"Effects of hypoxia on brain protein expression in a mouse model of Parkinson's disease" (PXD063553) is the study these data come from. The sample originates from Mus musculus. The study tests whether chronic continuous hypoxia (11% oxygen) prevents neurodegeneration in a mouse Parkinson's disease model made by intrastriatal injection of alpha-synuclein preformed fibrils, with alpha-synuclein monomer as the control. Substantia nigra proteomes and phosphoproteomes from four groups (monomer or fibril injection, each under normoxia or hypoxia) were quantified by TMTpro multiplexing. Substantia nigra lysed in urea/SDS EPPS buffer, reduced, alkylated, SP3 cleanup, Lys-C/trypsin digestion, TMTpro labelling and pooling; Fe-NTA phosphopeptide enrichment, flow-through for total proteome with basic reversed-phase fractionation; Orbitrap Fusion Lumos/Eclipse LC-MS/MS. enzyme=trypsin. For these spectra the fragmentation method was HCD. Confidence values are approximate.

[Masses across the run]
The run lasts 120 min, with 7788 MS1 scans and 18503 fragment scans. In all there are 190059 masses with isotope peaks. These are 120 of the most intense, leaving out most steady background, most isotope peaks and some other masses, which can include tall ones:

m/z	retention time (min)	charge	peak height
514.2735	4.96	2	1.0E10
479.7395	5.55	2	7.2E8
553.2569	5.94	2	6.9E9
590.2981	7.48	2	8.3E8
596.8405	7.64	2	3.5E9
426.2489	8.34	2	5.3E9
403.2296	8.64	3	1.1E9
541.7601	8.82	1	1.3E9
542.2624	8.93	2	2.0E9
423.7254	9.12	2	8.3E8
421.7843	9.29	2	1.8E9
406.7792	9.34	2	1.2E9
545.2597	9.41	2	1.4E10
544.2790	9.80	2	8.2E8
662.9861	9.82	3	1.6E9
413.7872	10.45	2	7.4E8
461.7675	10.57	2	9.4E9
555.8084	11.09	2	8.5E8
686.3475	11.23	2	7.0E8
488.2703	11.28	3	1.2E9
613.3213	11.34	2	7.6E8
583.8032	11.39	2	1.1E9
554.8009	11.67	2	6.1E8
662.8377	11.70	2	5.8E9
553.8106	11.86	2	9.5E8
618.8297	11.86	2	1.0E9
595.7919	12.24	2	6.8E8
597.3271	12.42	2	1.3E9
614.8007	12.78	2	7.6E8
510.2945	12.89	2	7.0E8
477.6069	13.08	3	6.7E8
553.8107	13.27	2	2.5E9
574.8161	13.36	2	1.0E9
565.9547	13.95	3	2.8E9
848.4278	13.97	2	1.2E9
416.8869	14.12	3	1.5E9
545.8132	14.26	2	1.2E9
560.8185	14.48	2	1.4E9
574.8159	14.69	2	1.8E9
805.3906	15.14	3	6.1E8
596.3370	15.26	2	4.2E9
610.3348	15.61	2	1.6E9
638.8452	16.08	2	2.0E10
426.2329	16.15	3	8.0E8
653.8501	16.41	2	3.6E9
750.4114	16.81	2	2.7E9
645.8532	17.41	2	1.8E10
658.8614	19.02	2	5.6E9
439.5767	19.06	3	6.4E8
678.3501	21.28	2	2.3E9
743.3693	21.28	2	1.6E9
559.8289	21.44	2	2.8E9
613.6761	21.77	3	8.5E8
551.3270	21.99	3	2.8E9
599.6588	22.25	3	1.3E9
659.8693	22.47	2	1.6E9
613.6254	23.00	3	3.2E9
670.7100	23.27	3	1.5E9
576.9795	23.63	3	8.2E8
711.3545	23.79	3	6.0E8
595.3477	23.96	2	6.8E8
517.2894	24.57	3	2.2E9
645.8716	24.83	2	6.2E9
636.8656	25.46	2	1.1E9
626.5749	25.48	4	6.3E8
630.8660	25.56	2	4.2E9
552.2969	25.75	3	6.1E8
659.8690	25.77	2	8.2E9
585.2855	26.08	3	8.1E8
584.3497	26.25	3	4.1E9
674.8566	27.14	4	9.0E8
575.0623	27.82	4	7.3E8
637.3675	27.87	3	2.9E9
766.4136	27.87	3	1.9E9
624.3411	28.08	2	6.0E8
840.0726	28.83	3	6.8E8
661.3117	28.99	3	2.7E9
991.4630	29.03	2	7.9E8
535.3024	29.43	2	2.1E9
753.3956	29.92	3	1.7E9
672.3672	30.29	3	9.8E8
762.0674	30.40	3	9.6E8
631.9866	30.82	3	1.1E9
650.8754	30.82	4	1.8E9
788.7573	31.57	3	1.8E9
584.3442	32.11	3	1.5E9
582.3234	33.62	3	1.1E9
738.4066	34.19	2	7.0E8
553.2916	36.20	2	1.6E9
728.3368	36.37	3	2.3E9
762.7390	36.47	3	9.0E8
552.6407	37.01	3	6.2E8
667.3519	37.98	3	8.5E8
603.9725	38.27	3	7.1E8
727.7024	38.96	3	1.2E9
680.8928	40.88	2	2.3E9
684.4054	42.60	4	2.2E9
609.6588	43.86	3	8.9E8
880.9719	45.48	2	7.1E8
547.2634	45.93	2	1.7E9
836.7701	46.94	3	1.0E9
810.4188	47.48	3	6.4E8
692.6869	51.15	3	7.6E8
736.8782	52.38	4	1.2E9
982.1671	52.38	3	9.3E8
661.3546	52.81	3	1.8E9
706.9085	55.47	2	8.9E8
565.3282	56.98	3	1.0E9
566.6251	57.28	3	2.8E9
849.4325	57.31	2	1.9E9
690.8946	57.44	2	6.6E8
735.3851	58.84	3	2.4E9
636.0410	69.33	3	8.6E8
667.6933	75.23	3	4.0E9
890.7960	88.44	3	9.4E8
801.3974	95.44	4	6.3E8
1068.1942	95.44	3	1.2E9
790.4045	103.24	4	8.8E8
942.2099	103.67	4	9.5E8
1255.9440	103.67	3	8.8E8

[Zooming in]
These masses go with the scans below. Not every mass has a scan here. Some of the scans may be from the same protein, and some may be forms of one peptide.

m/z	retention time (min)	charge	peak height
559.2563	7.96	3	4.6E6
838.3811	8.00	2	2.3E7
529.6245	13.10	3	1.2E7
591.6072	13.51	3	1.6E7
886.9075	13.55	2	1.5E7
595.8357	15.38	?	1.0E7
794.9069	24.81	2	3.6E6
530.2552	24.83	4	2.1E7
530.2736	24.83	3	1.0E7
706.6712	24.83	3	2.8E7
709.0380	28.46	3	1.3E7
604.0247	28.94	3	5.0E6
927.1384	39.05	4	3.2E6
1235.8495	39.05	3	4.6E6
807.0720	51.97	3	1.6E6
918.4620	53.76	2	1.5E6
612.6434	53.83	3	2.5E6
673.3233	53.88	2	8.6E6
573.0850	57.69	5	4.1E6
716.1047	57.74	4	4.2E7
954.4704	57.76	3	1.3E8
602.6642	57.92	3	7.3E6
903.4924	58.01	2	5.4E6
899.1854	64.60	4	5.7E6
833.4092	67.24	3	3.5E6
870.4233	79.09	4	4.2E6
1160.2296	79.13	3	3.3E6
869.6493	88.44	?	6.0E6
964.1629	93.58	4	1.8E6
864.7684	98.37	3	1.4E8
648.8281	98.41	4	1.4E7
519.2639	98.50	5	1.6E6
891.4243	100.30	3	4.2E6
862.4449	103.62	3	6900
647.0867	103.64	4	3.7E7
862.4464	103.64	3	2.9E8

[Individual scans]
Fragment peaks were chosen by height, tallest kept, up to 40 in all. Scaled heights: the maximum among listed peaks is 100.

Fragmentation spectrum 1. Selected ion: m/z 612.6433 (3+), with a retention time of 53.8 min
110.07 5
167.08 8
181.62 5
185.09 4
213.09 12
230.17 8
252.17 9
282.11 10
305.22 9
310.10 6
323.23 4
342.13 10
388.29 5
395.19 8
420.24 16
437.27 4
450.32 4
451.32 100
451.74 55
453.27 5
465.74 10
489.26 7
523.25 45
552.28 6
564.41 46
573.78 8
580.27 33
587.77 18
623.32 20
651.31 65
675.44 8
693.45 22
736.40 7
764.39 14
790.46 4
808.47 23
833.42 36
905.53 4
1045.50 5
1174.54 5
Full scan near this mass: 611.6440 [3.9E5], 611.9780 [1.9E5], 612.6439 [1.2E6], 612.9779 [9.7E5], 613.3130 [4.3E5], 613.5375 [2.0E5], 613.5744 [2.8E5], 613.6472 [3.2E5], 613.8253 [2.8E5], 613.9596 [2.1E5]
Peak labels:
m/z 451.32: y1 +K[TMTpro]
m/z 564.41: y2 +L
m/z 693.45: y3 +E
m/z 808.47: y4 +D
m/z 905.53: y5 +P
m/z 453.27: y5++
m/z 420.24: b1 +[TMTpro]-D
m/z 580.27: b2 +C[Carbamidomethyl]
m/z 651.31: b3 +A
m/z 764.39: b4 +L
m/z 675.44: y3-H2O
m/z 790.46: y4-H2O
m/z 833.42: b5-H3PO4
m/z 1045.50: b7-H3PO4
m/z 1174.54: b8-H3PO4
m/z 552.28: a2
m/z 623.32: a3
m/z 736.40: a4
m/z 185.09: int(PD-CO)
m/z 213.09: int(PD)
m/z 342.13: int(PDE)
m/z 305.22: whole tag
Assignment: [TMTpro]-DC[Carbamidomethyl]ALS[Phospho]PDELK[TMTpro]
Match confidence: very strong, 99%
Competing matches: n/a
Protein: Mitochondrial Rho GTPase 1 (Rhot1, Q8BG51)

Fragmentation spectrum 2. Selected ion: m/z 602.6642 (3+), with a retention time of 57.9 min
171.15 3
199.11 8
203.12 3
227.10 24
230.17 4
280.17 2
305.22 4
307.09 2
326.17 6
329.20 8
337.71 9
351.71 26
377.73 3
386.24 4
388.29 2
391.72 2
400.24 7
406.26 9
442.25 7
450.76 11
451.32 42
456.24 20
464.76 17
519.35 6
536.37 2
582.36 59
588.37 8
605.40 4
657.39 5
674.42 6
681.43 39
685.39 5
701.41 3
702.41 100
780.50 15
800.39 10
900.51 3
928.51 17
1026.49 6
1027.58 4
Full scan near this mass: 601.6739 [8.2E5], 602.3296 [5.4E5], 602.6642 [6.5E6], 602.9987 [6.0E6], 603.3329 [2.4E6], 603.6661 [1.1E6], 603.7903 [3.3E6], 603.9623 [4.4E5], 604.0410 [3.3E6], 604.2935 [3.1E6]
Peak labels:
m/z 451.32: y1 +K[TMTpro]
m/z 582.36: y2 +M
m/z 681.43: y3 +V
m/z 780.50: y4 +V
m/z 406.26: b1 +[TMTpro]-T
m/z 519.35: b2 +I
m/z 800.39: b4 +S[Phospho]N
m/z 1026.49: b6 +PE
m/z 588.37: b3-H3PO4
m/z 702.41: b4-H3PO4
m/z 928.51: b6-H3PO4
m/z 1027.58: b7-H3PO4
m/z 199.11: int(PE-CO)
m/z 227.10: int(PE)
m/z 326.17: int(PEV)
m/z 305.22: whole tag
Assignment: [TMTpro]-TIS[Phospho]NPEVVMK[TMTpro]
Match confidence: very strong, 99%
Competing matches: n/a
Protein: Afadin (Afdn, Q9QZQ1)

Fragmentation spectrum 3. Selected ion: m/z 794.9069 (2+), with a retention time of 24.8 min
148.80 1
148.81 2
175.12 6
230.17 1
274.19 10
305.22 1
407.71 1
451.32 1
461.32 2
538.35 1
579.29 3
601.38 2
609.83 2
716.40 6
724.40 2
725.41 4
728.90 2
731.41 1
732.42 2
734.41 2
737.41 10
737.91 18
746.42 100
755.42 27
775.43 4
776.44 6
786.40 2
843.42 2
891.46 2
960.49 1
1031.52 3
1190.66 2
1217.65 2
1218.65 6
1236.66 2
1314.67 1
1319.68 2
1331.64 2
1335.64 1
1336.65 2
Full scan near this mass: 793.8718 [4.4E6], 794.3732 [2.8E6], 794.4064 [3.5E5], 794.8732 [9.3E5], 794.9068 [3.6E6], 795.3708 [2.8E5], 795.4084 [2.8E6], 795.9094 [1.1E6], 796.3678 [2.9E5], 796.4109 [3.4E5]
Peak labels:
m/z 175.12: y1 +R
m/z 274.19: y2 +V
m/z 775.43: y7
m/z 461.32: b1 +[TMTpro]-R
m/z 601.38: b3-H3PO4
m/z 716.40: b4-H3PO4
m/z 1217.65: b9-H3PO4
m/z 786.40: parent-NH3++
m/z 305.22: whole tag
Assignment: [TMTpro]-RAS[Phospho]DTLSAEVR
Match confidence: strong, 85%
Competing matches: anything else (very weak, 15%)
Protein: Spectrin beta chain (Sptbn4, Q8VIE5)

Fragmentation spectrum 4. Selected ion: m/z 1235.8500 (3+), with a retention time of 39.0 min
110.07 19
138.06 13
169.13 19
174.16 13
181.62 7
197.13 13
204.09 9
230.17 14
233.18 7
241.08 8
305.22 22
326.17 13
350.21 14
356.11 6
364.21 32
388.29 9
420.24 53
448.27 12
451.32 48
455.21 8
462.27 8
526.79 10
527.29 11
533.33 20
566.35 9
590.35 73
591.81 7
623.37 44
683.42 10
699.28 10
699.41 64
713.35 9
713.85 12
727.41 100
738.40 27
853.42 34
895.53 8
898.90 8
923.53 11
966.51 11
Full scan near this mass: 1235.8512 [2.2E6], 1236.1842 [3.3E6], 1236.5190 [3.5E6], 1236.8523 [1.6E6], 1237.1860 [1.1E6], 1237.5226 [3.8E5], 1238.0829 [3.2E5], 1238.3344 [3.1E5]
Peak labels:
m/z 451.32: y1 +K[TMTpro]
m/z 566.35: y2 +D
m/z 623.37: y3 +G
m/z 738.40: y4 +D
m/z 853.42: y5 +D
m/z 966.51: y6 +I
m/z 420.24: b1 +[TMTpro]-D
m/z 533.33: b2 +L
m/z 590.35: b3 +G
m/z 727.41: b4 +H
m/z 364.21: b4++
m/z 923.53: b6 +PV
m/z 462.27: b6++
m/z 526.79: b7++ +E
m/z 713.35: b10++ +EED
m/z 699.41: a4
m/z 895.53: a6
m/z 169.13: int(PV-CO)
m/z 197.13: int(PV)
m/z 326.17: int(PVE)
m/z 455.21: int(PVEE)
m/z 699.28: int(PVEEED)
m/z 110.07: Imm-H
m/z 305.22: whole tag
m/z 527.29: b7++ isotope
m/z 713.85: b10++ isotope
Assignment: [TMTpro]-DLGHPVEEEDES[Phospho]GDQEDDDDEIDDGDK[TMTpro]
Match confidence: very strong, 99%
Competing matches: n/a
Protein: General vesicular transport factor p115 (Uso1, Q9Z1Z0)

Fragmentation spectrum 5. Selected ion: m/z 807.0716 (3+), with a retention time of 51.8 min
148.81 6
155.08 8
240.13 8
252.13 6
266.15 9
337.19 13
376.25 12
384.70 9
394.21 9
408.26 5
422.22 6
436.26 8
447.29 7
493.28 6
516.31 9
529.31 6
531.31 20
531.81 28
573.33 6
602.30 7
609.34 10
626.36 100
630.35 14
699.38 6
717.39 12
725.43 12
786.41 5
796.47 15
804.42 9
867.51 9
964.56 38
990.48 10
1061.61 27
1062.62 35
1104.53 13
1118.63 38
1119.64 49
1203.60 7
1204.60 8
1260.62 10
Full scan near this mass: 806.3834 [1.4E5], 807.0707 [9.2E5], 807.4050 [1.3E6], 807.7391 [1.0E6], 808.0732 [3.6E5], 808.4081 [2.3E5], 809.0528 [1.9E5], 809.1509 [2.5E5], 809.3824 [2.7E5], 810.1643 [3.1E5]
Peak labels:
m/z 529.31: y5
m/z 626.36: y6 +P
m/z 725.43: y7 +V
m/z 796.47: y8 +A
m/z 867.51: y9 +A
m/z 964.56: y10 +P
m/z 1061.61: y11 +P
m/z 531.31: y11++
m/z 1118.63: y12 +G
m/z 376.25: b1 +[TMTpro]-A
m/z 447.29: b2 +A
m/z 609.34: y6-NH3
m/z 516.31: b3-H3PO4
m/z 573.33: b4-H3PO4
m/z 630.35: b5-H3PO4
m/z 717.39: b6-H3PO4
m/z 804.42: b7-H3PO4
m/z 990.48: b9-H3PO4
m/z 1104.53: b10-H3PO4
m/z 1203.60: b11-H3PO4
m/z 1260.62: b12-H3PO4
m/z 155.08: int(GP)
m/z 240.13: int(PAA)
m/z 252.13: int(GPP)
m/z 266.15: int(PPA)
m/z 337.19: int(PPAA)
m/z 436.26: int(PPAAV)
m/z 493.28: int(PAAVPG)
m/z 1062.62: y11 isotope
m/z 1119.64: y12 isotope
m/z 1204.60: b11-H3PO4 isotope
Assignment: [TMTpro]-AAS[Phospho]GGSSGENVGPPAAVPGPLSR
Match confidence: very strong, 98%
Competing matches: n/a
Protein: Isoform 2 of Serine/threonine-protein kinase TAO2 (Taok2, Q6ZQ29-2) (or a close relative)

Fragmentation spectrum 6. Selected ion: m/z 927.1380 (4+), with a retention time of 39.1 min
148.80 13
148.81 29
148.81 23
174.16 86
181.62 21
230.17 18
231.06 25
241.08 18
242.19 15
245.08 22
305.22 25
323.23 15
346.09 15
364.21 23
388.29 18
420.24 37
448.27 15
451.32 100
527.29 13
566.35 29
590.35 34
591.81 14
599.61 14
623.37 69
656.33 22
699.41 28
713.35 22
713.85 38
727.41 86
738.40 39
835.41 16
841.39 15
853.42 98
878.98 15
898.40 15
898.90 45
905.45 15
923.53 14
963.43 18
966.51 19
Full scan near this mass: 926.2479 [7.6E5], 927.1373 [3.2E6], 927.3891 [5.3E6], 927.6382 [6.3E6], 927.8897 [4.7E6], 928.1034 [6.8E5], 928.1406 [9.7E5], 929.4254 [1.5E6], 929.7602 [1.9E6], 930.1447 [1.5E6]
The same neutral mass as scan 4, at another charge and at about the same time. Recurring here: scan 4's b6, b10++, y1, y2, y3, y4, y5 and y6.
Peak labels:
m/z 451.32: y1 +K[TMTpro]
m/z 566.35: y2 +D
m/z 623.37: y3 +G
m/z 738.40: y4 +D
m/z 853.42: y5 +D
m/z 966.51: y6 +I
m/z 420.24: b1 +[TMTpro]-D
m/z 590.35: b3 +LG
m/z 727.41: b4 +H
m/z 364.21: b4++
m/z 923.53: b6 +PV
m/z 713.35: b10++
m/z 835.41: y5-H2O
m/z 898.40: b14-H3PO4++
m/z 699.41: a4
m/z 231.06: int(DD)
m/z 245.08: int(ED)
m/z 346.09: int(DDD)
m/z 305.22: whole tag
m/z 713.85: b10++ isotope
Assignment: [TMTpro]-DLGHPVEEEDES[Phospho]GDQEDDDDEIDDGDK[TMTpro]
Match confidence: strong, 90%
Competing matches: n/a
Protein: General vesicular transport factor p115 (Uso1, Q9Z1Z0)

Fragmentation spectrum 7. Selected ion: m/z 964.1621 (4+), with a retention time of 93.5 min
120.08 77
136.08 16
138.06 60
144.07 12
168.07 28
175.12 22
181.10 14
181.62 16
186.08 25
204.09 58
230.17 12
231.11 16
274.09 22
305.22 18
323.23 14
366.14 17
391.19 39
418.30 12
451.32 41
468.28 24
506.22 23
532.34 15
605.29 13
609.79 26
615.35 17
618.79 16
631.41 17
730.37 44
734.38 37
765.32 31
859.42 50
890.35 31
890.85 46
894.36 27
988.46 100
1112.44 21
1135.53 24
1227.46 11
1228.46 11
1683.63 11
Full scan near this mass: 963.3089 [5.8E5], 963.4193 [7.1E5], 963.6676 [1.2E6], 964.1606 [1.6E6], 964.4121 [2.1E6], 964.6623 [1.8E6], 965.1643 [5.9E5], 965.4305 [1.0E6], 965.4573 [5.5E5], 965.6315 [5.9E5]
Peak labels:
m/z 175.12: y1 +R
m/z 391.19: y3 +SE
m/z 506.22: y4 +D
m/z 605.29: y5 +V
m/z 765.32: y6 +C[Carbamidomethyl]
m/z 894.36: y7 +E
m/z 1112.44: y9 +SM
m/z 1227.46: y10 +D
m/z 890.35: y15++
m/z 468.28: b1 +[TMTpro]-Y
m/z 615.35: b2 +F
m/z 730.37: b3 +D
m/z 859.42: b4 +E
m/z 988.46: b5 +E
m/z 1135.53: b6 +F
m/z 120.08: Imm-F
m/z 136.08: Imm-Y
m/z 305.22: whole tag
m/z 890.85: y15++ isotope
m/z 1228.46: y10 isotope
Assignment: [TMTpro]-YFDEEFTAQMITIT[Phospho]PPDQDDSMEC[Carbamidomethyl]VDSER
Match confidence: weak, 60%
Competing matches: [TMTpro]-YFDEEFT[Phospho]AQMITITPPDQDDSMEC[Carbamidomethyl]VDSER (very weak, 25%); [TMTpro]-YFDEEFTAQMIT[Phospho]ITPPDQDDSMEC[Carbamidomethyl]VDSER (very weak, 15%)
These differ only in where the modification sits.
Protein: RAC-alpha serine/threonine-protein kinase (Akt1, P31750)

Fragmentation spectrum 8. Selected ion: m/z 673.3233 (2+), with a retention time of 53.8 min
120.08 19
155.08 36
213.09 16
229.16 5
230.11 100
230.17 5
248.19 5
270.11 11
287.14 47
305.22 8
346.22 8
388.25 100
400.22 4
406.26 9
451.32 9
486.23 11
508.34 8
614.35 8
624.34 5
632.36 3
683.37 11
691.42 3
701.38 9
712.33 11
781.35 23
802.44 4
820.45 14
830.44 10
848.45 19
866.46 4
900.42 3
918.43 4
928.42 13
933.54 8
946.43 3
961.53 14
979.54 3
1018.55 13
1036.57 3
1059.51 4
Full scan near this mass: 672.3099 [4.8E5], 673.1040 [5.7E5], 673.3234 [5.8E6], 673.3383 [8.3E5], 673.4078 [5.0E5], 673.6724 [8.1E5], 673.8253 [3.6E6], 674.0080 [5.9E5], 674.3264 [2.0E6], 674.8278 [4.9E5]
Peak labels:
m/z 230.11: y2 +PN
m/z 287.14: y3 +G
m/z 400.22: y4 +L
m/z 486.23: b1 +[TMTpro]-T[Phospho]
m/z 712.33: b3 +PE
m/z 946.43: b5 +SF
m/z 1059.51: b6 +L
m/z 213.09: y2-NH3
m/z 270.11: y3-NH3
m/z 614.35: b3-H3PO4
m/z 701.38: b4-H3PO4
m/z 781.35: b4-H2O
m/z 848.45: b5-H3PO4
m/z 928.42: b5-H2O
m/z 961.53: b6-H3PO4
m/z 1018.55: b7-H3PO4
m/z 918.43: a5
m/z 155.08: int(GP)
m/z 120.08: Imm-F
m/z 305.22: whole tag
Assignment: [TMTpro]-T[Phospho]PESFLGPN
Match confidence: very strong, 99%
Competing matches: n/a
Protein: Epsin-1 (Epn1, Q80VP1) (or a close relative)

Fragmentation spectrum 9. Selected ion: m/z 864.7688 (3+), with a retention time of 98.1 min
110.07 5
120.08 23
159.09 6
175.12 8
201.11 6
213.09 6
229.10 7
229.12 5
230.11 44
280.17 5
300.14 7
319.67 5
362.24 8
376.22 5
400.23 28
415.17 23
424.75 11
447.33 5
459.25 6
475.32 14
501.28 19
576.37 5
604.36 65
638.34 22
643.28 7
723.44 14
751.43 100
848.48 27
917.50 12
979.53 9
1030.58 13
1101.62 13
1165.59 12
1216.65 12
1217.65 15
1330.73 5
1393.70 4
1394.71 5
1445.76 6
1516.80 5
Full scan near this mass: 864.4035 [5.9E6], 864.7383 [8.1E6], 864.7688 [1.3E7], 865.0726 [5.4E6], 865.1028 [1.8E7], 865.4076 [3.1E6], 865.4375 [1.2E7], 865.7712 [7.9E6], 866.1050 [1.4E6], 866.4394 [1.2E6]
Peak labels:
m/z 175.12: y1 +R
m/z 400.23: y3 +PQ
m/z 501.28: y4 +T
m/z 638.34: y5 +H
m/z 319.67: y5++
m/z 424.75: y7++ +PI
m/z 362.24: b1 +[TMTpro]-G
m/z 475.32: b2 +I
m/z 604.36: b3 +E
m/z 751.43: b4 +F
m/z 979.53: b6 +PM
m/z 1165.59: b8 +AD
m/z 1393.70: b10 +LD
m/z 917.50: y8-H3PO4
m/z 459.25: y8-H3PO4++
m/z 1030.58: y9-H3PO4
m/z 1101.62: y10-H3PO4
m/z 1216.65: y11-H3PO4
m/z 447.33: a2
m/z 576.37: a3
m/z 723.44: a4
m/z 201.11: int(PM-CO)
m/z 229.10: int(PM)
m/z 229.12: int(DL)
m/z 300.14: int(PMA)
m/z 415.17: int(PMAD)
m/z 643.28: int(PMADLD)
m/z 110.07: Imm-H
m/z 120.08: Imm-F
m/z 1217.65: y11-H3PO4 isotope
m/z 1394.71: b10 isotope
Assignment: [TMTpro]-GIEFPMADLDALS[Phospho]PIHTPQR
Match confidence: strong, 95%
Competing matches: n/a
Protein: TOM1-like protein 2 (Tom1l2, Q5SRX1)

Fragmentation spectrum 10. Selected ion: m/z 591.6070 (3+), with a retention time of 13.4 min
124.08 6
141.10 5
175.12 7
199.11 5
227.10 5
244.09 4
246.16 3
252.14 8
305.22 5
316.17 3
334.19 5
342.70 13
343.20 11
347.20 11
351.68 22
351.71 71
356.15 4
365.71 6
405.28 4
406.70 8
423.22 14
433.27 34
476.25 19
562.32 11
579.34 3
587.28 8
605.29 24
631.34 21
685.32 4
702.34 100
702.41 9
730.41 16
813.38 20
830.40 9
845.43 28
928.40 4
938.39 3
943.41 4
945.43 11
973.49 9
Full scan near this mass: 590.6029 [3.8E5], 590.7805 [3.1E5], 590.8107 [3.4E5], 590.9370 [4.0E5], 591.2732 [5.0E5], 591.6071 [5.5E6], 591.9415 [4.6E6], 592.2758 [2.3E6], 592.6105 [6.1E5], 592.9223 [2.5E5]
Peak labels:
m/z 175.12: y1 +R
m/z 246.16: y2 +A
m/z 347.20: y3 +T
m/z 476.25: y4 +E
m/z 605.29: y5 +E
m/z 702.34: y6 +P
m/z 351.68: y6++
m/z 830.40: y7 +Q
m/z 945.43: y8 +D
m/z 433.27: b1 +[TMTpro]-Q
m/z 562.32: b2 +E
m/z 943.41: b5 +S[Phospho]VD
m/z 587.28: y5-H2O
m/z 685.32: y6-NH3
m/z 813.38: y7-NH3
m/z 406.70: y7-H2O++
m/z 928.40: y8-NH3
m/z 631.34: b3-H3PO4
m/z 730.41: b4-H3PO4
m/z 845.43: b5-H3PO4
m/z 973.49: b6-H3PO4
m/z 405.28: a1
m/z 199.11: int(PE-CO)
m/z 227.10: int(PE)
m/z 244.09: int(DQ)
m/z 356.15: int(PEE)
m/z 305.22: whole tag
Assignment: [TMTpro]-QES[Phospho]VDQPEETAR
Match confidence: very strong, 99%
Competing matches: n/a
Protein: Spectrin beta chain (Sptbn4, Q8VIE5)

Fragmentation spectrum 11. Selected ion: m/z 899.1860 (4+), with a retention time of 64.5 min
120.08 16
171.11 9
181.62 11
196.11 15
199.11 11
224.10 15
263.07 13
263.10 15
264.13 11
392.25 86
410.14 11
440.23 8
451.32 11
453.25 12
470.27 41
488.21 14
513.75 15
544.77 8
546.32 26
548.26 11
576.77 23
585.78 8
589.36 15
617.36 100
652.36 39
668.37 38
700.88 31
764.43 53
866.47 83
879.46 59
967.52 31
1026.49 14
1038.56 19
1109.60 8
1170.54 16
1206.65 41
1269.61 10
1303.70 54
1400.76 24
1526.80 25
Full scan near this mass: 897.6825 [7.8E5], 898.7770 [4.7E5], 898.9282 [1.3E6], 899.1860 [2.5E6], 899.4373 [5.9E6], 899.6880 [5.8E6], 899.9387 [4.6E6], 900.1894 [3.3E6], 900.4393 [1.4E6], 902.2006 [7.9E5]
Peak labels:
m/z 470.27: y4
m/z 668.37: y6 +PT
m/z 866.47: y8 +PT
m/z 967.52: y9 +T
m/z 1038.56: y10 +A
m/z 1109.60: y11 +A
m/z 1206.65: y12 +P
m/z 1303.70: y13 +P
m/z 652.36: y13++
m/z 1400.76: y14 +P
m/z 700.88: y14++
m/z 392.25: b1 +[TMTpro]-S
m/z 546.32: b3 +PG
m/z 617.36: b4 +A
m/z 764.43: b5 +F
m/z 879.46: b6 +D
m/z 1026.49: b7 +M[Oxidation]
m/z 1170.54: b9 +SG
m/z 1269.61: b10 +V
m/z 453.25: y4-NH3
m/z 1526.80: y16-H3PO4
m/z 589.36: a4
m/z 171.11: int(TP-CO)
m/z 199.11: int(TP)
m/z 263.07: int(DM[Oxidation])
m/z 263.10: int(FD)
m/z 410.14: int(FDM[Oxidation])
m/z 488.21: int(PGAFD)
m/z 120.08: Imm-F
Assignment: [TMTpro]-SPGAFDM[Oxidation]SGVGGSLAESVGS[Phospho]PPPAATPTPTPPTR
Match confidence: strong, 85%
Competing matches: [TMTpro]-SPGAFDM[Oxidation]SGVGGS[Phospho]LAESVGSPPPAATPTPTPPTR (very weak, 10%); [TMTpro]-SPGAFDM[Oxidation]SGVGGSLAES[Phospho]VGSPPPAATPTPTPPTR (very weak, 5%)
These differ only in where the modification sits.
Protein: Epsin-1 (Epn1, Q80VP1)

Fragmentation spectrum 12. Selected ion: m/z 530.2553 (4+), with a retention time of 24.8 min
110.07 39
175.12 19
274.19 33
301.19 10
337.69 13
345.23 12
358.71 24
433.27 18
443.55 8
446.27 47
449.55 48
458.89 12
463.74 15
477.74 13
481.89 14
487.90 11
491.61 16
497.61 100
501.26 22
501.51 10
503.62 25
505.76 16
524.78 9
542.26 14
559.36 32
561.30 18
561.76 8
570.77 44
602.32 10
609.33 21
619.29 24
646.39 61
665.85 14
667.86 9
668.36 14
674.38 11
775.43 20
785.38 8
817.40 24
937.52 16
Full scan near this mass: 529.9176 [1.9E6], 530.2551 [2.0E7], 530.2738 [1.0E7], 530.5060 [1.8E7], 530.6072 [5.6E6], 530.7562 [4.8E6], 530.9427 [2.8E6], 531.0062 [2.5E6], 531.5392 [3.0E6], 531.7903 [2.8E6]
Peak labels:
m/z 175.12: y1 +R
m/z 345.23: y3 +LG
m/z 446.27: y4 +T
m/z 559.36: y5 +L
m/z 646.39: y6 +S
m/z 937.52: y9 +GPH
m/z 602.32: y11++ +HE
m/z 433.27: b1 +[TMTpro]-Q
m/z 524.78: y10-H2O++
m/z 817.40: b5-H3PO4
m/z 477.74: b6-H3PO4++
m/z 542.26: b7-H3PO4++
m/z 570.77: b8-H3PO4++
m/z 619.29: b9-H3PO4++
m/z 505.76: parent-H3PO4++++
m/z 110.07: Imm-H
Assignment: [TMTpro]-QES[Phospho]ADHEGPHSLTLGR
Match confidence: very strong, 99%
Competing matches: n/a
Protein: Spectrin beta chain (Sptbn4, Q8VIE5)

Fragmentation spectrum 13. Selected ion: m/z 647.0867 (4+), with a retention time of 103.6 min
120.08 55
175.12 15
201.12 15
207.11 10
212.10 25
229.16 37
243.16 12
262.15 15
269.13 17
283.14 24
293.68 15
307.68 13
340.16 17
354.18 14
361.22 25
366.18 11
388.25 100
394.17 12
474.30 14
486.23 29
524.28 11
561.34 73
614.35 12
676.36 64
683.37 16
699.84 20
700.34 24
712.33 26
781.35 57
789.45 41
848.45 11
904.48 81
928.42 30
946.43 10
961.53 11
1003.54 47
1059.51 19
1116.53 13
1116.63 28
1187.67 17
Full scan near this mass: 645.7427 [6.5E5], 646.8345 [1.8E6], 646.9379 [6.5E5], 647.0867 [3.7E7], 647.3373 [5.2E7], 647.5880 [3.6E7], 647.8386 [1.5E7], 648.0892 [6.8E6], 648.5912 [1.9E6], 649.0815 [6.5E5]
Relative to scan 8, this peptide measures about 1239.69 Da heavier. Recurring here: that scan's b1, b3, b5 and b6.
Peak labels:
m/z 175.12: y1 +R
m/z 262.15: y2 +S
m/z 361.22: y3 +V
m/z 474.30: y4 +L
m/z 561.34: y5 +S
m/z 676.36: y6 +D
m/z 789.45: y7 +L
m/z 904.48: y8 +D
m/z 1003.54: y9 +V
m/z 1116.63: y10 +L
m/z 1187.67: y11 +A
m/z 486.23: b1 +[TMTpro]-T[Phospho]
m/z 712.33: b3 +PE
m/z 946.43: b5 +SF
m/z 1059.51: b6 +L
m/z 1116.53: b7 +G
m/z 614.35: b3-H3PO4
m/z 781.35: b4-H2O
m/z 848.45: b5-H3PO4
m/z 928.42: b5-H2O
m/z 961.53: b6-H3PO4
m/z 201.12: int(SL)
m/z 212.10: int(PN)
m/z 269.13: int(GPN)
m/z 283.14: int(PNA)
m/z 340.16: int(GPNA)
m/z 354.18: int(PNAA)
m/z 120.08: Imm-F
Assignment: [TMTpro]-T[Phospho]PESFLGPNAALVDLDSLVSR
Match confidence: very strong, 99%
Competing matches: n/a
Protein: Epsin-1 (Epn1, Q80VP1)

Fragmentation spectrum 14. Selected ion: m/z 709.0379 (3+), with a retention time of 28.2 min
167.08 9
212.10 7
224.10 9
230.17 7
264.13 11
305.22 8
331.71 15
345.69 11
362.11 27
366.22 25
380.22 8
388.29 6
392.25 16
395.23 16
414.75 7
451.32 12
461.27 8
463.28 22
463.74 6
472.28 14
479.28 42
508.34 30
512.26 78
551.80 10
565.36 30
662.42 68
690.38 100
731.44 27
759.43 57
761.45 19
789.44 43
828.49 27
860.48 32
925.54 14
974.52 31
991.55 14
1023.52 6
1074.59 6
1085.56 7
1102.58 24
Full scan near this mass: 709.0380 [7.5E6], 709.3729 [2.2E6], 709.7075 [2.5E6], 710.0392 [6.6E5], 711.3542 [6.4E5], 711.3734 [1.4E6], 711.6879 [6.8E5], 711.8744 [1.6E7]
Peak labels:
m/z 451.32: y1 +K[TMTpro]
m/z 508.34: y2 +G
m/z 565.36: y3 +G
m/z 662.42: y4 +P
m/z 331.71: y4++
m/z 463.74: y6++ +PS[Phospho]
m/z 1023.52: y7 +P
m/z 512.26: y7++
m/z 392.25: b1 +[TMTpro]-S
m/z 479.28: b2 +S
m/z 690.38: b4 +PN
m/z 789.44: b5 +V
m/z 860.48: b6 +A
m/z 974.52: b7 +N
m/z 1102.58: b8 +Q
m/z 731.44: y5-H3PO4
m/z 366.22: y5-H3PO4++
m/z 828.49: y6-H3PO4
m/z 414.75: y6-H3PO4++
m/z 925.54: y7-H3PO4
m/z 463.28: y7-H3PO4++
m/z 461.27: b2-H2O
m/z 1085.56: b8-NH3
m/z 761.45: a5
m/z 1074.59: a8
m/z 212.10: int(PN)
m/z 362.11: int(PPS[Phospho])
m/z 305.22: whole tag
Assignment: [TMTpro]-SSPNVANQPPS[Phospho]PGGK[TMTpro]
Match confidence: very strong, 99%
Competing matches: n/a
Protein: Afadin (Afdn, Q9QZQ1)

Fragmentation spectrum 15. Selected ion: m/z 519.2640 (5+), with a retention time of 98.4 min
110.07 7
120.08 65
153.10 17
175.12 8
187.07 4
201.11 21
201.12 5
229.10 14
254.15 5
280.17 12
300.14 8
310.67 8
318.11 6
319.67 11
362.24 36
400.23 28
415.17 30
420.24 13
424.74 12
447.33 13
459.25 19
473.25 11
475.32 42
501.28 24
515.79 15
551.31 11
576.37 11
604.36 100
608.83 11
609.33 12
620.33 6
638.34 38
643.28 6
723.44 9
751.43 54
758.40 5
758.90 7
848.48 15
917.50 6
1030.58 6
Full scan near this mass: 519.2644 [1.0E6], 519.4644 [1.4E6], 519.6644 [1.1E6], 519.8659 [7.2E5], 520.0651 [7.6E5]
Same neutral mass as scan 9, at another charge and at about the same time. Shared peaks include scan 9's b3, b4, y1, y3, y4, y5, y5++ and y7++.
Peak labels:
m/z 175.12: y1 +R
m/z 400.23: y3 +PQ
m/z 501.28: y4 +T
m/z 638.34: y5 +H
m/z 319.67: y5++
m/z 424.74: y7++ +PI
m/z 362.24: b1 +[TMTpro]-G
m/z 475.32: b2 +I
m/z 604.36: b3 +E
m/z 751.43: b4 +F
m/z 620.33: y5-H2O
m/z 310.67: y5-H2O++
m/z 917.50: y8-H3PO4
m/z 459.25: y8-H3PO4++
m/z 1030.58: y9-H3PO4
m/z 515.79: y9-H3PO4++
m/z 551.31: y10-H3PO4++
m/z 608.83: y11-H3PO4++
m/z 758.40: y14-H3PO4++
m/z 447.33: a2
m/z 576.37: a3
m/z 723.44: a4
m/z 187.07: int(AD)
m/z 201.11: int(PM-CO)
m/z 229.10: int(PM)
m/z 300.14: int(PMA)
m/z 318.11: int(MAD)
m/z 415.17: int(PMAD)
m/z 643.28: int(PMADLD)
m/z 110.07: Imm-H
m/z 120.08: Imm-F
m/z 609.33: y11-H3PO4++ isotope
m/z 758.90: y14-H3PO4++ isotope
Assignment: [TMTpro]-GIEFPMADLDALS[Phospho]PIHTPQR
Match confidence: very strong, 99%
Competing matches: n/a
Protein: TOM1-like protein 2 (Tom1l2, Q5SRX1)

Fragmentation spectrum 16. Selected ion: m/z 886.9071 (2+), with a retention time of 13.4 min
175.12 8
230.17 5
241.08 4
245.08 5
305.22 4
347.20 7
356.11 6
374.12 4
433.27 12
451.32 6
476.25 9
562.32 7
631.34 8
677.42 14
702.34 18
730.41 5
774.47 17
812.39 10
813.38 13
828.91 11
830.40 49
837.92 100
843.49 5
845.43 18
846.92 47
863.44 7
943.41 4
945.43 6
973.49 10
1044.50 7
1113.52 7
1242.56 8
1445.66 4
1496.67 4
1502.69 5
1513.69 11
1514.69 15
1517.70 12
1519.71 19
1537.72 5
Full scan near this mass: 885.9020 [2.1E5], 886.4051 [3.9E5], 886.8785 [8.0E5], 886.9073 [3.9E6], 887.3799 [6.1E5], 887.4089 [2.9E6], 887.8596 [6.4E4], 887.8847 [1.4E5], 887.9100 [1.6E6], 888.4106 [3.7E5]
The same neutral mass as scan 10, at another charge and at about the same time. Recurring here: that scan's b2, b5, y1, y3, y4, y6, y7 and y8.
Peak labels:
m/z 175.12: y1 +R
m/z 347.20: y3 +TA
m/z 476.25: y4 +E
m/z 702.34: y6 +PE
m/z 830.40: y7 +Q
m/z 945.43: y8 +D
m/z 1044.50: y9 +V
m/z 433.27: b1 +[TMTpro]-Q
m/z 562.32: b2 +E
m/z 943.41: b5 +S[Phospho]VD
m/z 812.39: y7-H2O
m/z 813.38: y7-NH3
m/z 1113.52: y10-H3PO4
m/z 1242.56: y11-H3PO4
m/z 631.34: b3-H3PO4
m/z 730.41: b4-H3PO4
m/z 845.43: b5-H3PO4
m/z 973.49: b6-H3PO4
m/z 837.92: parent-H3PO4++
m/z 305.22: whole tag
Assignment: [TMTpro]-QES[Phospho]VDQPEETAR
Match confidence: very strong, 99%
Competing matches: n/a
Protein: Spectrin beta chain (Sptbn4, Q8VIE5)

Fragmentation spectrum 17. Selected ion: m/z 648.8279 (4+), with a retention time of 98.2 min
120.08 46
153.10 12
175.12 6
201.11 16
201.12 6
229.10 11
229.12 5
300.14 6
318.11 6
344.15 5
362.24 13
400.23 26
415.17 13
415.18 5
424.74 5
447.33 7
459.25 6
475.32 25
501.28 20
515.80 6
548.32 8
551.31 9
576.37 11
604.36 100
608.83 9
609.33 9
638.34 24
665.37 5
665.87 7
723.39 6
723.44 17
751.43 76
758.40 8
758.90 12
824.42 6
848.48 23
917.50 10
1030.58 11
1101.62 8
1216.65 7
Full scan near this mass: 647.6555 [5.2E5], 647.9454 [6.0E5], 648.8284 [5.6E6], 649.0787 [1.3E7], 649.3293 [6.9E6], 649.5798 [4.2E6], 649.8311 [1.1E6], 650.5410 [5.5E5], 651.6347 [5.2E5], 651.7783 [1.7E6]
The same neutral mass as scan 15, in a different charge state and at about the same time. The peaks in common include that scan's b2, b3, b4, y1, y3, y4, y5 and y7++.
Peak labels:
m/z 175.12: y1 +R
m/z 400.23: y3 +PQ
m/z 501.28: y4 +T
m/z 638.34: y5 +H
m/z 424.74: y7++ +PI
m/z 362.24: b1 +[TMTpro]-G
m/z 475.32: b2 +I
m/z 604.36: b3 +E
m/z 751.43: b4 +F
m/z 917.50: y8-H3PO4
m/z 459.25: y8-H3PO4++
m/z 1030.58: y9-H3PO4
m/z 515.80: y9-H3PO4++
m/z 1101.62: y10-H3PO4
m/z 551.31: y10-H3PO4++
m/z 1216.65: y11-H3PO4
m/z 608.83: y11-H3PO4++
m/z 665.37: y12-H3PO4++
m/z 758.40: y14-H3PO4++
m/z 447.33: a2
m/z 576.37: a3
m/z 723.44: a4
m/z 201.11: int(PM-CO)
m/z 201.12: int(DL-CO)
m/z 229.10: int(PM)
m/z 229.12: int(DL)
m/z 300.14: int(PMA)
m/z 318.11: int(MAD)
m/z 344.15: int(DLD)
m/z 415.17: int(PMAD)
m/z 415.18: int(ADLD)
m/z 120.08: Imm-F
m/z 609.33: y11-H3PO4++ isotope
m/z 665.87: y12-H3PO4++ isotope
m/z 758.90: y14-H3PO4++ isotope
Assignment: [TMTpro]-GIEFPMADLDALS[Phospho]PIHTPQR
Match confidence: very strong, 99%
Competing matches: n/a
Protein: TOM1-like protein 2 (Tom1l2, Q5SRX1)

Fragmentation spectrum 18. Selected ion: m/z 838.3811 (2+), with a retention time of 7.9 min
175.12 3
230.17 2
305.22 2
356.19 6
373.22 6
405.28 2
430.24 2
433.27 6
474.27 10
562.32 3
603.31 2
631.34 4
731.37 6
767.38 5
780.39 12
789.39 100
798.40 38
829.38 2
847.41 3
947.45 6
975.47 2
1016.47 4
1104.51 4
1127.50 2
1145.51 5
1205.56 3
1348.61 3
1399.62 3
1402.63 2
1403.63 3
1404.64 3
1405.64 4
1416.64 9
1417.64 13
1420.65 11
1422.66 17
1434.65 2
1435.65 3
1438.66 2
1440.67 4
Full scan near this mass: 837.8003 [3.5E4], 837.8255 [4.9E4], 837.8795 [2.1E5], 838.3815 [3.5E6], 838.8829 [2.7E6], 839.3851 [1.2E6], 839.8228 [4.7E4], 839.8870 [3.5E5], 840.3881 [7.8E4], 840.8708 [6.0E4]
Peak labels:
m/z 175.12: y1 +R
m/z 373.22: y3 +PT
m/z 474.27: y4 +T
m/z 603.31: y5 +E
m/z 731.37: y6 +Q
m/z 947.45: y8 +SE
m/z 433.27: b1 +[TMTpro]-Q
m/z 562.32: b2 +E
m/z 356.19: y3-NH3
m/z 1016.47: y9-H3PO4
m/z 1145.51: y10-H3PO4
m/z 631.34: b3-H3PO4
m/z 847.41: b5-H3PO4
m/z 975.47: b6-H3PO4
m/z 1104.51: b7-H3PO4
m/z 1205.56: b8-H3PO4
m/z 405.28: a1
m/z 789.39: parent-H3PO4++
m/z 829.38: parent-H2O++
m/z 305.22: whole tag
Assignment: [TMTpro]-QES[Phospho]SEQETPTR
Match confidence: very strong, 98%
Competing matches: n/a
Protein: Spectrin beta chain (Sptbn4, Q8VIE5)

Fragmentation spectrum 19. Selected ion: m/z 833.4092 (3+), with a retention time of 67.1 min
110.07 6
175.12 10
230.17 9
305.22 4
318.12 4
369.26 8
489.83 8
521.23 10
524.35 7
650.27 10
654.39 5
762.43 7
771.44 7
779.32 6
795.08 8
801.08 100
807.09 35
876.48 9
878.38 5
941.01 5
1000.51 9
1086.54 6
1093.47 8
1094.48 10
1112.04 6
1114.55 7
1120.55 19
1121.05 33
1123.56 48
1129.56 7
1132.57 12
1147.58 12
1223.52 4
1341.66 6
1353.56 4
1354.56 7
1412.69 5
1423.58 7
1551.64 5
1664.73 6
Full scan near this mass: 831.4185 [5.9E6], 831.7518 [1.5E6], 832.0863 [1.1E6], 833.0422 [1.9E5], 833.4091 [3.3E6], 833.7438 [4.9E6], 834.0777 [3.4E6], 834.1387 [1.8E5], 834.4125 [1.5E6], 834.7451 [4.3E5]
Peak labels:
m/z 175.12: y1 +R
m/z 521.23: y3 +WC[Carbamidomethyl]
m/z 650.27: y4 +E
m/z 779.32: y5 +E
m/z 878.38: y6 +V
m/z 1093.47: y8 +SQ
m/z 1353.56: y10 +ME
m/z 369.26: b1++ +[TMTpro]-K[TMTpro]
m/z 489.83: b3++ +LQ
m/z 318.12: y2-NH3
m/z 524.35: b4-H3PO4++
m/z 654.39: b6-H3PO4++
m/z 305.22: whole tag
m/z 1094.48: y8 isotope
m/z 1354.56: y10 isotope
Assignment: [TMTpro]-K[TMTpro]LQS[Phospho]MESQVEEWC[Carbamidomethyl]R
Match confidence: very strong, 99%
Competing matches: n/a
Protein: Spectrin beta chain (Sptbn4, Q8VIE5)

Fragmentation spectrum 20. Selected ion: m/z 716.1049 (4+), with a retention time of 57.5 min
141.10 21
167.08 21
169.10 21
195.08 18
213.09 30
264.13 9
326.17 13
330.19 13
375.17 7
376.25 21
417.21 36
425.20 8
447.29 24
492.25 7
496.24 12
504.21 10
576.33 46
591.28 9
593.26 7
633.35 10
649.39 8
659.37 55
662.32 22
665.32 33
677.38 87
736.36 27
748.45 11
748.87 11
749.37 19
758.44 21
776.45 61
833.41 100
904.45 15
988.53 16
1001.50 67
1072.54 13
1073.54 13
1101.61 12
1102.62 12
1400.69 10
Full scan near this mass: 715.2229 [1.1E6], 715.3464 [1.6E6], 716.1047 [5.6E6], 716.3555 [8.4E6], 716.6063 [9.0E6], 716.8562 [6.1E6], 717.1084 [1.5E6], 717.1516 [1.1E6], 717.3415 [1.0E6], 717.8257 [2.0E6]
Peak labels:
m/z 665.32: y6
m/z 736.36: y7 +A
m/z 833.41: y8 +P
m/z 417.21: y8++
m/z 904.45: y9 +A
m/z 1001.50: y10 +P
m/z 1072.54: y11 +A
m/z 748.87: y15++
m/z 376.25: b1 +[TMTpro]-A
m/z 447.29: b2 +A
m/z 576.33: b3 +E
m/z 677.38: b4 +T
m/z 776.45: b5 +V
m/z 988.53: b7 +PD
m/z 1101.61: b8 +L
m/z 492.25: y10-H2O++
m/z 659.37: b4-H2O
m/z 758.44: b5-H2O
m/z 649.39: a4
m/z 748.45: a5
m/z 141.10: int(AP-CO)
m/z 169.10: int(AP)
m/z 213.09: int(PD)
m/z 326.17: int(PDL)
m/z 425.20: int(PPTE)
m/z 496.24: int(PPTEA)
m/z 749.37: y15++ isotope
m/z 1073.54: y11 isotope
m/z 1102.62: b8 isotope
Assignment: [TMTpro]-AAETVPDLPS[Phospho]PPTEAPAPASNTSTR
Match confidence: very strong, 98%
Competing matches: n/a
Protein: TOM1-like protein 2 (Tom1l2, Q5SRX1)

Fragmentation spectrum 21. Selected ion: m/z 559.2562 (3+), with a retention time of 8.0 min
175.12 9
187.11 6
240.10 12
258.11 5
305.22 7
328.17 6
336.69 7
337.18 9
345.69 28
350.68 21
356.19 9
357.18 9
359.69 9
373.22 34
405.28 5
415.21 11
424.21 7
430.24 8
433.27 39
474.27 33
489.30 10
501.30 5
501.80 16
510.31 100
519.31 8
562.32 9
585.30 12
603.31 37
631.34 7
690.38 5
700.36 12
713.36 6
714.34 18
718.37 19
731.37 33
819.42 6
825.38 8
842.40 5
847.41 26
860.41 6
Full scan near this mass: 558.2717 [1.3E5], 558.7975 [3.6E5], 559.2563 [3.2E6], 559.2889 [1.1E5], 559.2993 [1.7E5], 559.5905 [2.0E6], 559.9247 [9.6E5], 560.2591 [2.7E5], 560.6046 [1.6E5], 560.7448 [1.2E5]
Same neutral mass as scan 18, at another charge and at about the same time. Recurring here: scan 18's b1, b2, y1, y3, y4, y5 and y6.
Peak labels:
m/z 175.12: y1 +R
m/z 373.22: y3 +PT
m/z 187.11: y3++
m/z 474.27: y4 +T
m/z 603.31: y5 +E
m/z 731.37: y6 +Q
m/z 860.41: y7 +E
m/z 433.27: b1 +[TMTpro]-Q
m/z 562.32: b2 +E
m/z 356.19: y3-NH3
m/z 585.30: y5-H2O
m/z 713.36: y6-H2O
m/z 714.34: y6-NH3
m/z 357.18: y6-H2O++
m/z 842.40: y7-H2O
m/z 631.34: b3-H3PO4
m/z 718.37: b4-H3PO4
m/z 847.41: b5-H3PO4
m/z 405.28: a1
m/z 240.10: int(EQ-H2O)
m/z 258.11: int(EQ)
m/z 305.22: whole tag
Assignment: [TMTpro]-QES[Phospho]SEQETPTR
Match confidence: moderate, 65%
Competing matches: [TMTpro]-QESS[Phospho]EQETPTR (very weak, 35%)
These differ only in where the modification sits.
Protein: Spectrin beta chain (Sptbn4, Q8VIE5)

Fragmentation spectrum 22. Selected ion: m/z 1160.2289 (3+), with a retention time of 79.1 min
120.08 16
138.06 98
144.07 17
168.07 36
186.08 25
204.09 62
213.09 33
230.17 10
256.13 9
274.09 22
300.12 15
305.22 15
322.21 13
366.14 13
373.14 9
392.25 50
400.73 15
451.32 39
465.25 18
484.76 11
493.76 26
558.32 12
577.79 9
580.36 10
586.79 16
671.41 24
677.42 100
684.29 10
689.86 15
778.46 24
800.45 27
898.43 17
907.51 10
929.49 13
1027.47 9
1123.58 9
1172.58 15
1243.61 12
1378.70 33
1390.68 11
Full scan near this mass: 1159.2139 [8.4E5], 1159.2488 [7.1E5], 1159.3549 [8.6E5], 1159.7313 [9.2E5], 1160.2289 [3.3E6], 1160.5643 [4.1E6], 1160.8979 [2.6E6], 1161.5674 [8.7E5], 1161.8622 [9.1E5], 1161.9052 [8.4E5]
Peak labels:
m/z 451.32: y1 +K[TMTpro]
m/z 580.36: y2 +E
m/z 677.42: y3 +P
m/z 778.46: y4 +T
m/z 907.51: y5 +E
m/z 1123.58: y7 +SE
m/z 1378.70: y10 +PGT
m/z 689.86: y10++
m/z 392.25: b1 +[TMTpro]-S
m/z 898.43: b5
m/z 1027.47: b6 +E
m/z 558.32: b3-H3PO4
m/z 671.41: b4-H3PO4
m/z 800.45: b5-H3PO4
m/z 929.49: b6-H3PO4
m/z 1172.58: b9-H3PO4
m/z 1243.61: b10-H3PO4
m/z 1390.68: b11-H3PO4
m/z 213.09: int(PD)
m/z 256.13: int(PGT)
m/z 300.12: int(SPD)
m/z 373.14: int(EGAD)
m/z 120.08: Imm-F
m/z 305.22: whole tag
Assignment: [TMTpro]-SPS[Phospho]LEEGADAFISSPDIPGTSEETPEK[TMTpro]
Match confidence: strong, 90%
Competing matches: [TMTpro]-S[Phospho]PSLEEGADAFISSPDIPGTSEETPEK[TMTpro] (very weak, 10%)
These differ only in where the modification sits.
Protein: Large neutral amino acids transporter small subunit 3 (Slc43a1, Q8BSM7)

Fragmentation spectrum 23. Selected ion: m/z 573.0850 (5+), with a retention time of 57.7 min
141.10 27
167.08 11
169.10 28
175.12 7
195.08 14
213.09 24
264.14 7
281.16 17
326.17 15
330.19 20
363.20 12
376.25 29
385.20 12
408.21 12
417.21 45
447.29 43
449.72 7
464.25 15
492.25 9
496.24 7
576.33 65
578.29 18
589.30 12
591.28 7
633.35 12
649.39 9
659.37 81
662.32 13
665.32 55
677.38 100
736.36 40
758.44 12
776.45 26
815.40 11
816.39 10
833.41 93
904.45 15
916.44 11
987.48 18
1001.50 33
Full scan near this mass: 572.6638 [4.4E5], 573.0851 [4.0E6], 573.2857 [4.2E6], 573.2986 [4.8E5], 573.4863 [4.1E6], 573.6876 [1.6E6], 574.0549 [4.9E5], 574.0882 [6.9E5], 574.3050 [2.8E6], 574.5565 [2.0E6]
Same neutral mass as scan 20, in a different charge state and at about the same time. The peaks in common include that scan's b4, b5, y6, y7, y8, y8++, y9 and y10.
Peak labels:
m/z 175.12: y1 +R
m/z 363.20: y3 +ST
m/z 464.25: y4 +T
m/z 578.29: y5 +N
m/z 665.32: y6 +S
m/z 736.36: y7 +A
m/z 833.41: y8 +P
m/z 417.21: y8++
m/z 904.45: y9 +A
m/z 1001.50: y10 +P
m/z 376.25: b1 +[TMTpro]-A
m/z 447.29: b2 +A
m/z 576.33: b3 +E
m/z 677.38: b4 +T
m/z 776.45: b5 +V
m/z 815.40: y8-H2O
m/z 816.39: y8-NH3
m/z 408.21: y8-H2O++
m/z 492.25: y10-H2O++
m/z 659.37: b4-H2O
m/z 758.44: b5-H2O
m/z 649.39: a4
m/z 141.10: int(AP-CO)
m/z 169.10: int(AP)
m/z 213.09: int(PD)
m/z 326.17: int(PDL)
m/z 496.24: int(PPTEA)
Assignment: [TMTpro]-AAETVPDLPS[Phospho]PPTEAPAPASNTSTR
Match confidence: strong, 90%
Competing matches: [TMTpro]-AAETVPDLPSPPT[Phospho]EAPAPASNTSTR (very weak, 5%)
These differ only in where the modification sits.
Protein: TOM1-like protein 2 (Tom1l2, Q5SRX1)

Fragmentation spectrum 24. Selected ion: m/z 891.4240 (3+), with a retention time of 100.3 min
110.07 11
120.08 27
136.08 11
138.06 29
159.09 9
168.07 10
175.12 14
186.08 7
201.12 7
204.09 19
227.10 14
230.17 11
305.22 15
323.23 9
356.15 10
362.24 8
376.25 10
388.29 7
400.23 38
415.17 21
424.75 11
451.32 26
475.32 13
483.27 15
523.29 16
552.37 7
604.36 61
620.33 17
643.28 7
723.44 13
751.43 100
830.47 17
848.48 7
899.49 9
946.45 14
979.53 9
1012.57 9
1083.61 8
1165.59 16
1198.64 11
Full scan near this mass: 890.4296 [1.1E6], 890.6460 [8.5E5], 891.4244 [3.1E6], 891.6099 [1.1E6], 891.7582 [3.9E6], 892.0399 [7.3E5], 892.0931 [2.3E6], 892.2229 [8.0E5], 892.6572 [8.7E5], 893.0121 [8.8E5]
Relative to scan 9, this peptide measures about 79.97 Da heavier. Shared peaks include that scan's b1, b2, b3, b4, b6, b8, y1 and y3.
Peak labels:
m/z 175.12: y1 +R
m/z 400.23: y3 +PQ
m/z 362.24: b1 +[TMTpro]-G
m/z 475.32: b2 +I
m/z 604.36: b3 +E
m/z 751.43: b4 +F
m/z 848.48: b5 +P
m/z 979.53: b6 +M
m/z 1165.59: b8 +AD
m/z 483.27: y4-H3PO4
m/z 620.33: y5-H3PO4
m/z 723.44: a4
m/z 415.17: int(PMAD)
m/z 643.28: int(PMADLD)
m/z 110.07: Imm-H
m/z 120.08: Imm-F
m/z 305.22: whole tag
Assignment: [TMTpro]-GIEFPMADLDALS[Phospho]PIHT[Phospho]PQR
Match confidence: very strong, 99%
Competing matches: n/a
Protein: TOM1-like protein 2 (Tom1l2, Q5SRX1)

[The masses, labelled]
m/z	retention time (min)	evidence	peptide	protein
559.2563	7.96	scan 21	[TMTpro]-QES[Phospho]SEQETPTR (site uncertain)	Sptbn4
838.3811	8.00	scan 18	[TMTpro]-QES[Phospho]SEQETPTR	Sptbn4
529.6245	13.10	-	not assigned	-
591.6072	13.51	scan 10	[TMTpro]-QES[Phospho]VDQPEETAR	Sptbn4
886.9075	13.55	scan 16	[TMTpro]-QES[Phospho]VDQPEETAR	Sptbn4
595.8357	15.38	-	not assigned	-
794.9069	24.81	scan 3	[TMTpro]-RAS[Phospho]DTLSAEVR	Sptbn4
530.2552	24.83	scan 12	[TMTpro]-QES[Phospho]ADHEGPHSLTLGR	Sptbn4
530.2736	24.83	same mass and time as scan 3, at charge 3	[TMTpro]-RAS[Phospho]DTLSAEVR	Sptbn4
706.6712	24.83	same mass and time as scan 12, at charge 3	[TMTpro]-QES[Phospho]ADHEGPHSLTLGR	Sptbn4
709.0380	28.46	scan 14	[TMTpro]-SSPNVANQPPS[Phospho]PGGK[TMTpro]	Afdn
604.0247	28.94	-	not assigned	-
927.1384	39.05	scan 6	[TMTpro]-DLGHPVEEEDES[Phospho]GDQEDDDDEIDDGDK[TMTpro]	Uso1
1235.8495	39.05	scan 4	[TMTpro]-DLGHPVEEEDES[Phospho]GDQEDDDDEIDDGDK[TMTpro]	Uso1
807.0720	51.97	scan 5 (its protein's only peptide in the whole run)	[TMTpro]-AAS[Phospho]GGSSGENVGPPAAVPGPLSR	Taok2 (or a close relative) (rests on one peptide)
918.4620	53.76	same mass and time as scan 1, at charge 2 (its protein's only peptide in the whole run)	[TMTpro]-DC[Carbamidomethyl]ALS[Phospho]PDELK[TMTpro]	Rhot1 (rests on one peptide)
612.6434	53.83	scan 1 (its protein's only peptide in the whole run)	[TMTpro]-DC[Carbamidomethyl]ALS[Phospho]PDELK[TMTpro]	Rhot1 (rests on one peptide)
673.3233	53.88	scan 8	[TMTpro]-T[Phospho]PESFLGPN	Epn1 (or a close relative)
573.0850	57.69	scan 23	[TMTpro]-AAETVPDLPS[Phospho]PPTEAPAPASNTSTR (site uncertain)	Tom1l2
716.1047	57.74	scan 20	[TMTpro]-AAETVPDLPS[Phospho]PPTEAPAPASNTSTR	Tom1l2
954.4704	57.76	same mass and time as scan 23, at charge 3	[TMTpro]-AAETVPDLPS[Phospho]PPTEAPAPASNTSTR (site uncertain)	Tom1l2
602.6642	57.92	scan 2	[TMTpro]-TIS[Phospho]NPEVVMK[TMTpro]	Afdn
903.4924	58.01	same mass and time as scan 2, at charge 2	[TMTpro]-TIS[Phospho]NPEVVMK[TMTpro]	Afdn
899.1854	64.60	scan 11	[TMTpro]-SPGAFDM[Oxidation]SGVGGSLAESVGS[Phospho]PPPAATPTPTPPTR (site uncertain)	Epn1
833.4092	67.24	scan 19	[TMTpro]-K[TMTpro]LQS[Phospho]MESQVEEWC[Carbamidomethyl]R	Sptbn4
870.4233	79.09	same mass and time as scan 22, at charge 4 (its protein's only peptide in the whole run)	[TMTpro]-SPS[Phospho]LEEGADAFISSPDIPGTSEETPEK[TMTpro] (site uncertain)	Slc43a1 (rests on one peptide)
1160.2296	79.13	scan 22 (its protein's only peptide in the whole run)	[TMTpro]-SPS[Phospho]LEEGADAFISSPDIPGTSEETPEK[TMTpro] (site uncertain)	Slc43a1 (rests on one peptide)
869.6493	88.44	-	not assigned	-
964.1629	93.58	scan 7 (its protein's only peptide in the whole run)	[TMTpro]-YFDEEFTAQMITIT[Phospho]PPDQDDSMEC[Carbamidomethyl]VDSER (site uncertain)	Akt1 (rests on one peptide)
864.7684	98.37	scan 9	[TMTpro]-GIEFPMADLDALS[Phospho]PIHTPQR	Tom1l2
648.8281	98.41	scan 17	[TMTpro]-GIEFPMADLDALS[Phospho]PIHTPQR	Tom1l2
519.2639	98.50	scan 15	[TMTpro]-GIEFPMADLDALS[Phospho]PIHTPQR	Tom1l2
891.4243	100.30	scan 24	[TMTpro]-GIEFPMADLDALS[Phospho]PIHT[Phospho]PQR	Tom1l2
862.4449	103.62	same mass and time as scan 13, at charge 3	[TMTpro]-T[Phospho]PESFLGPNAALVDLDSLVSR	Epn1
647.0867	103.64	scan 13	[TMTpro]-T[Phospho]PESFLGPNAALVDLDSLVSR	Epn1
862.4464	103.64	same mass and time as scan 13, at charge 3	[TMTpro]-T[Phospho]PESFLGPNAALVDLDSLVSR	Epn1

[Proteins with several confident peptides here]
- Scans 2 and 14: 2 peptides of Afadin (Afdn, Q9QZQ1). These scans cover residues 214-223 and 1172-1186 of its 1820 residues.
- Scans 3, 10, 12, 16, 18, 19 and 21: 5 peptides of Spectrin beta chain (Sptbn4, Q8VIE5). These scans cover residues 1447-1460, 2159-2169, 2248-2259, 2266-2281 and 2299-2309 of its 2561 residues.
- Scans 8, 11 and 13: 3 peptides of Epsin-1 (Epn1, Q80VP1). These scans cover residues 434-467 and 469-489 of its 575 residues. 1 of the peptides could also come from a close relative.
- Scans 9, 15, 17, 20, 23 and 24: 2 peptides of TOM1-like protein 2 (Tom1l2, Q5SRX1). These scans cover residues 148-167 and 470-494 of its 507 residues.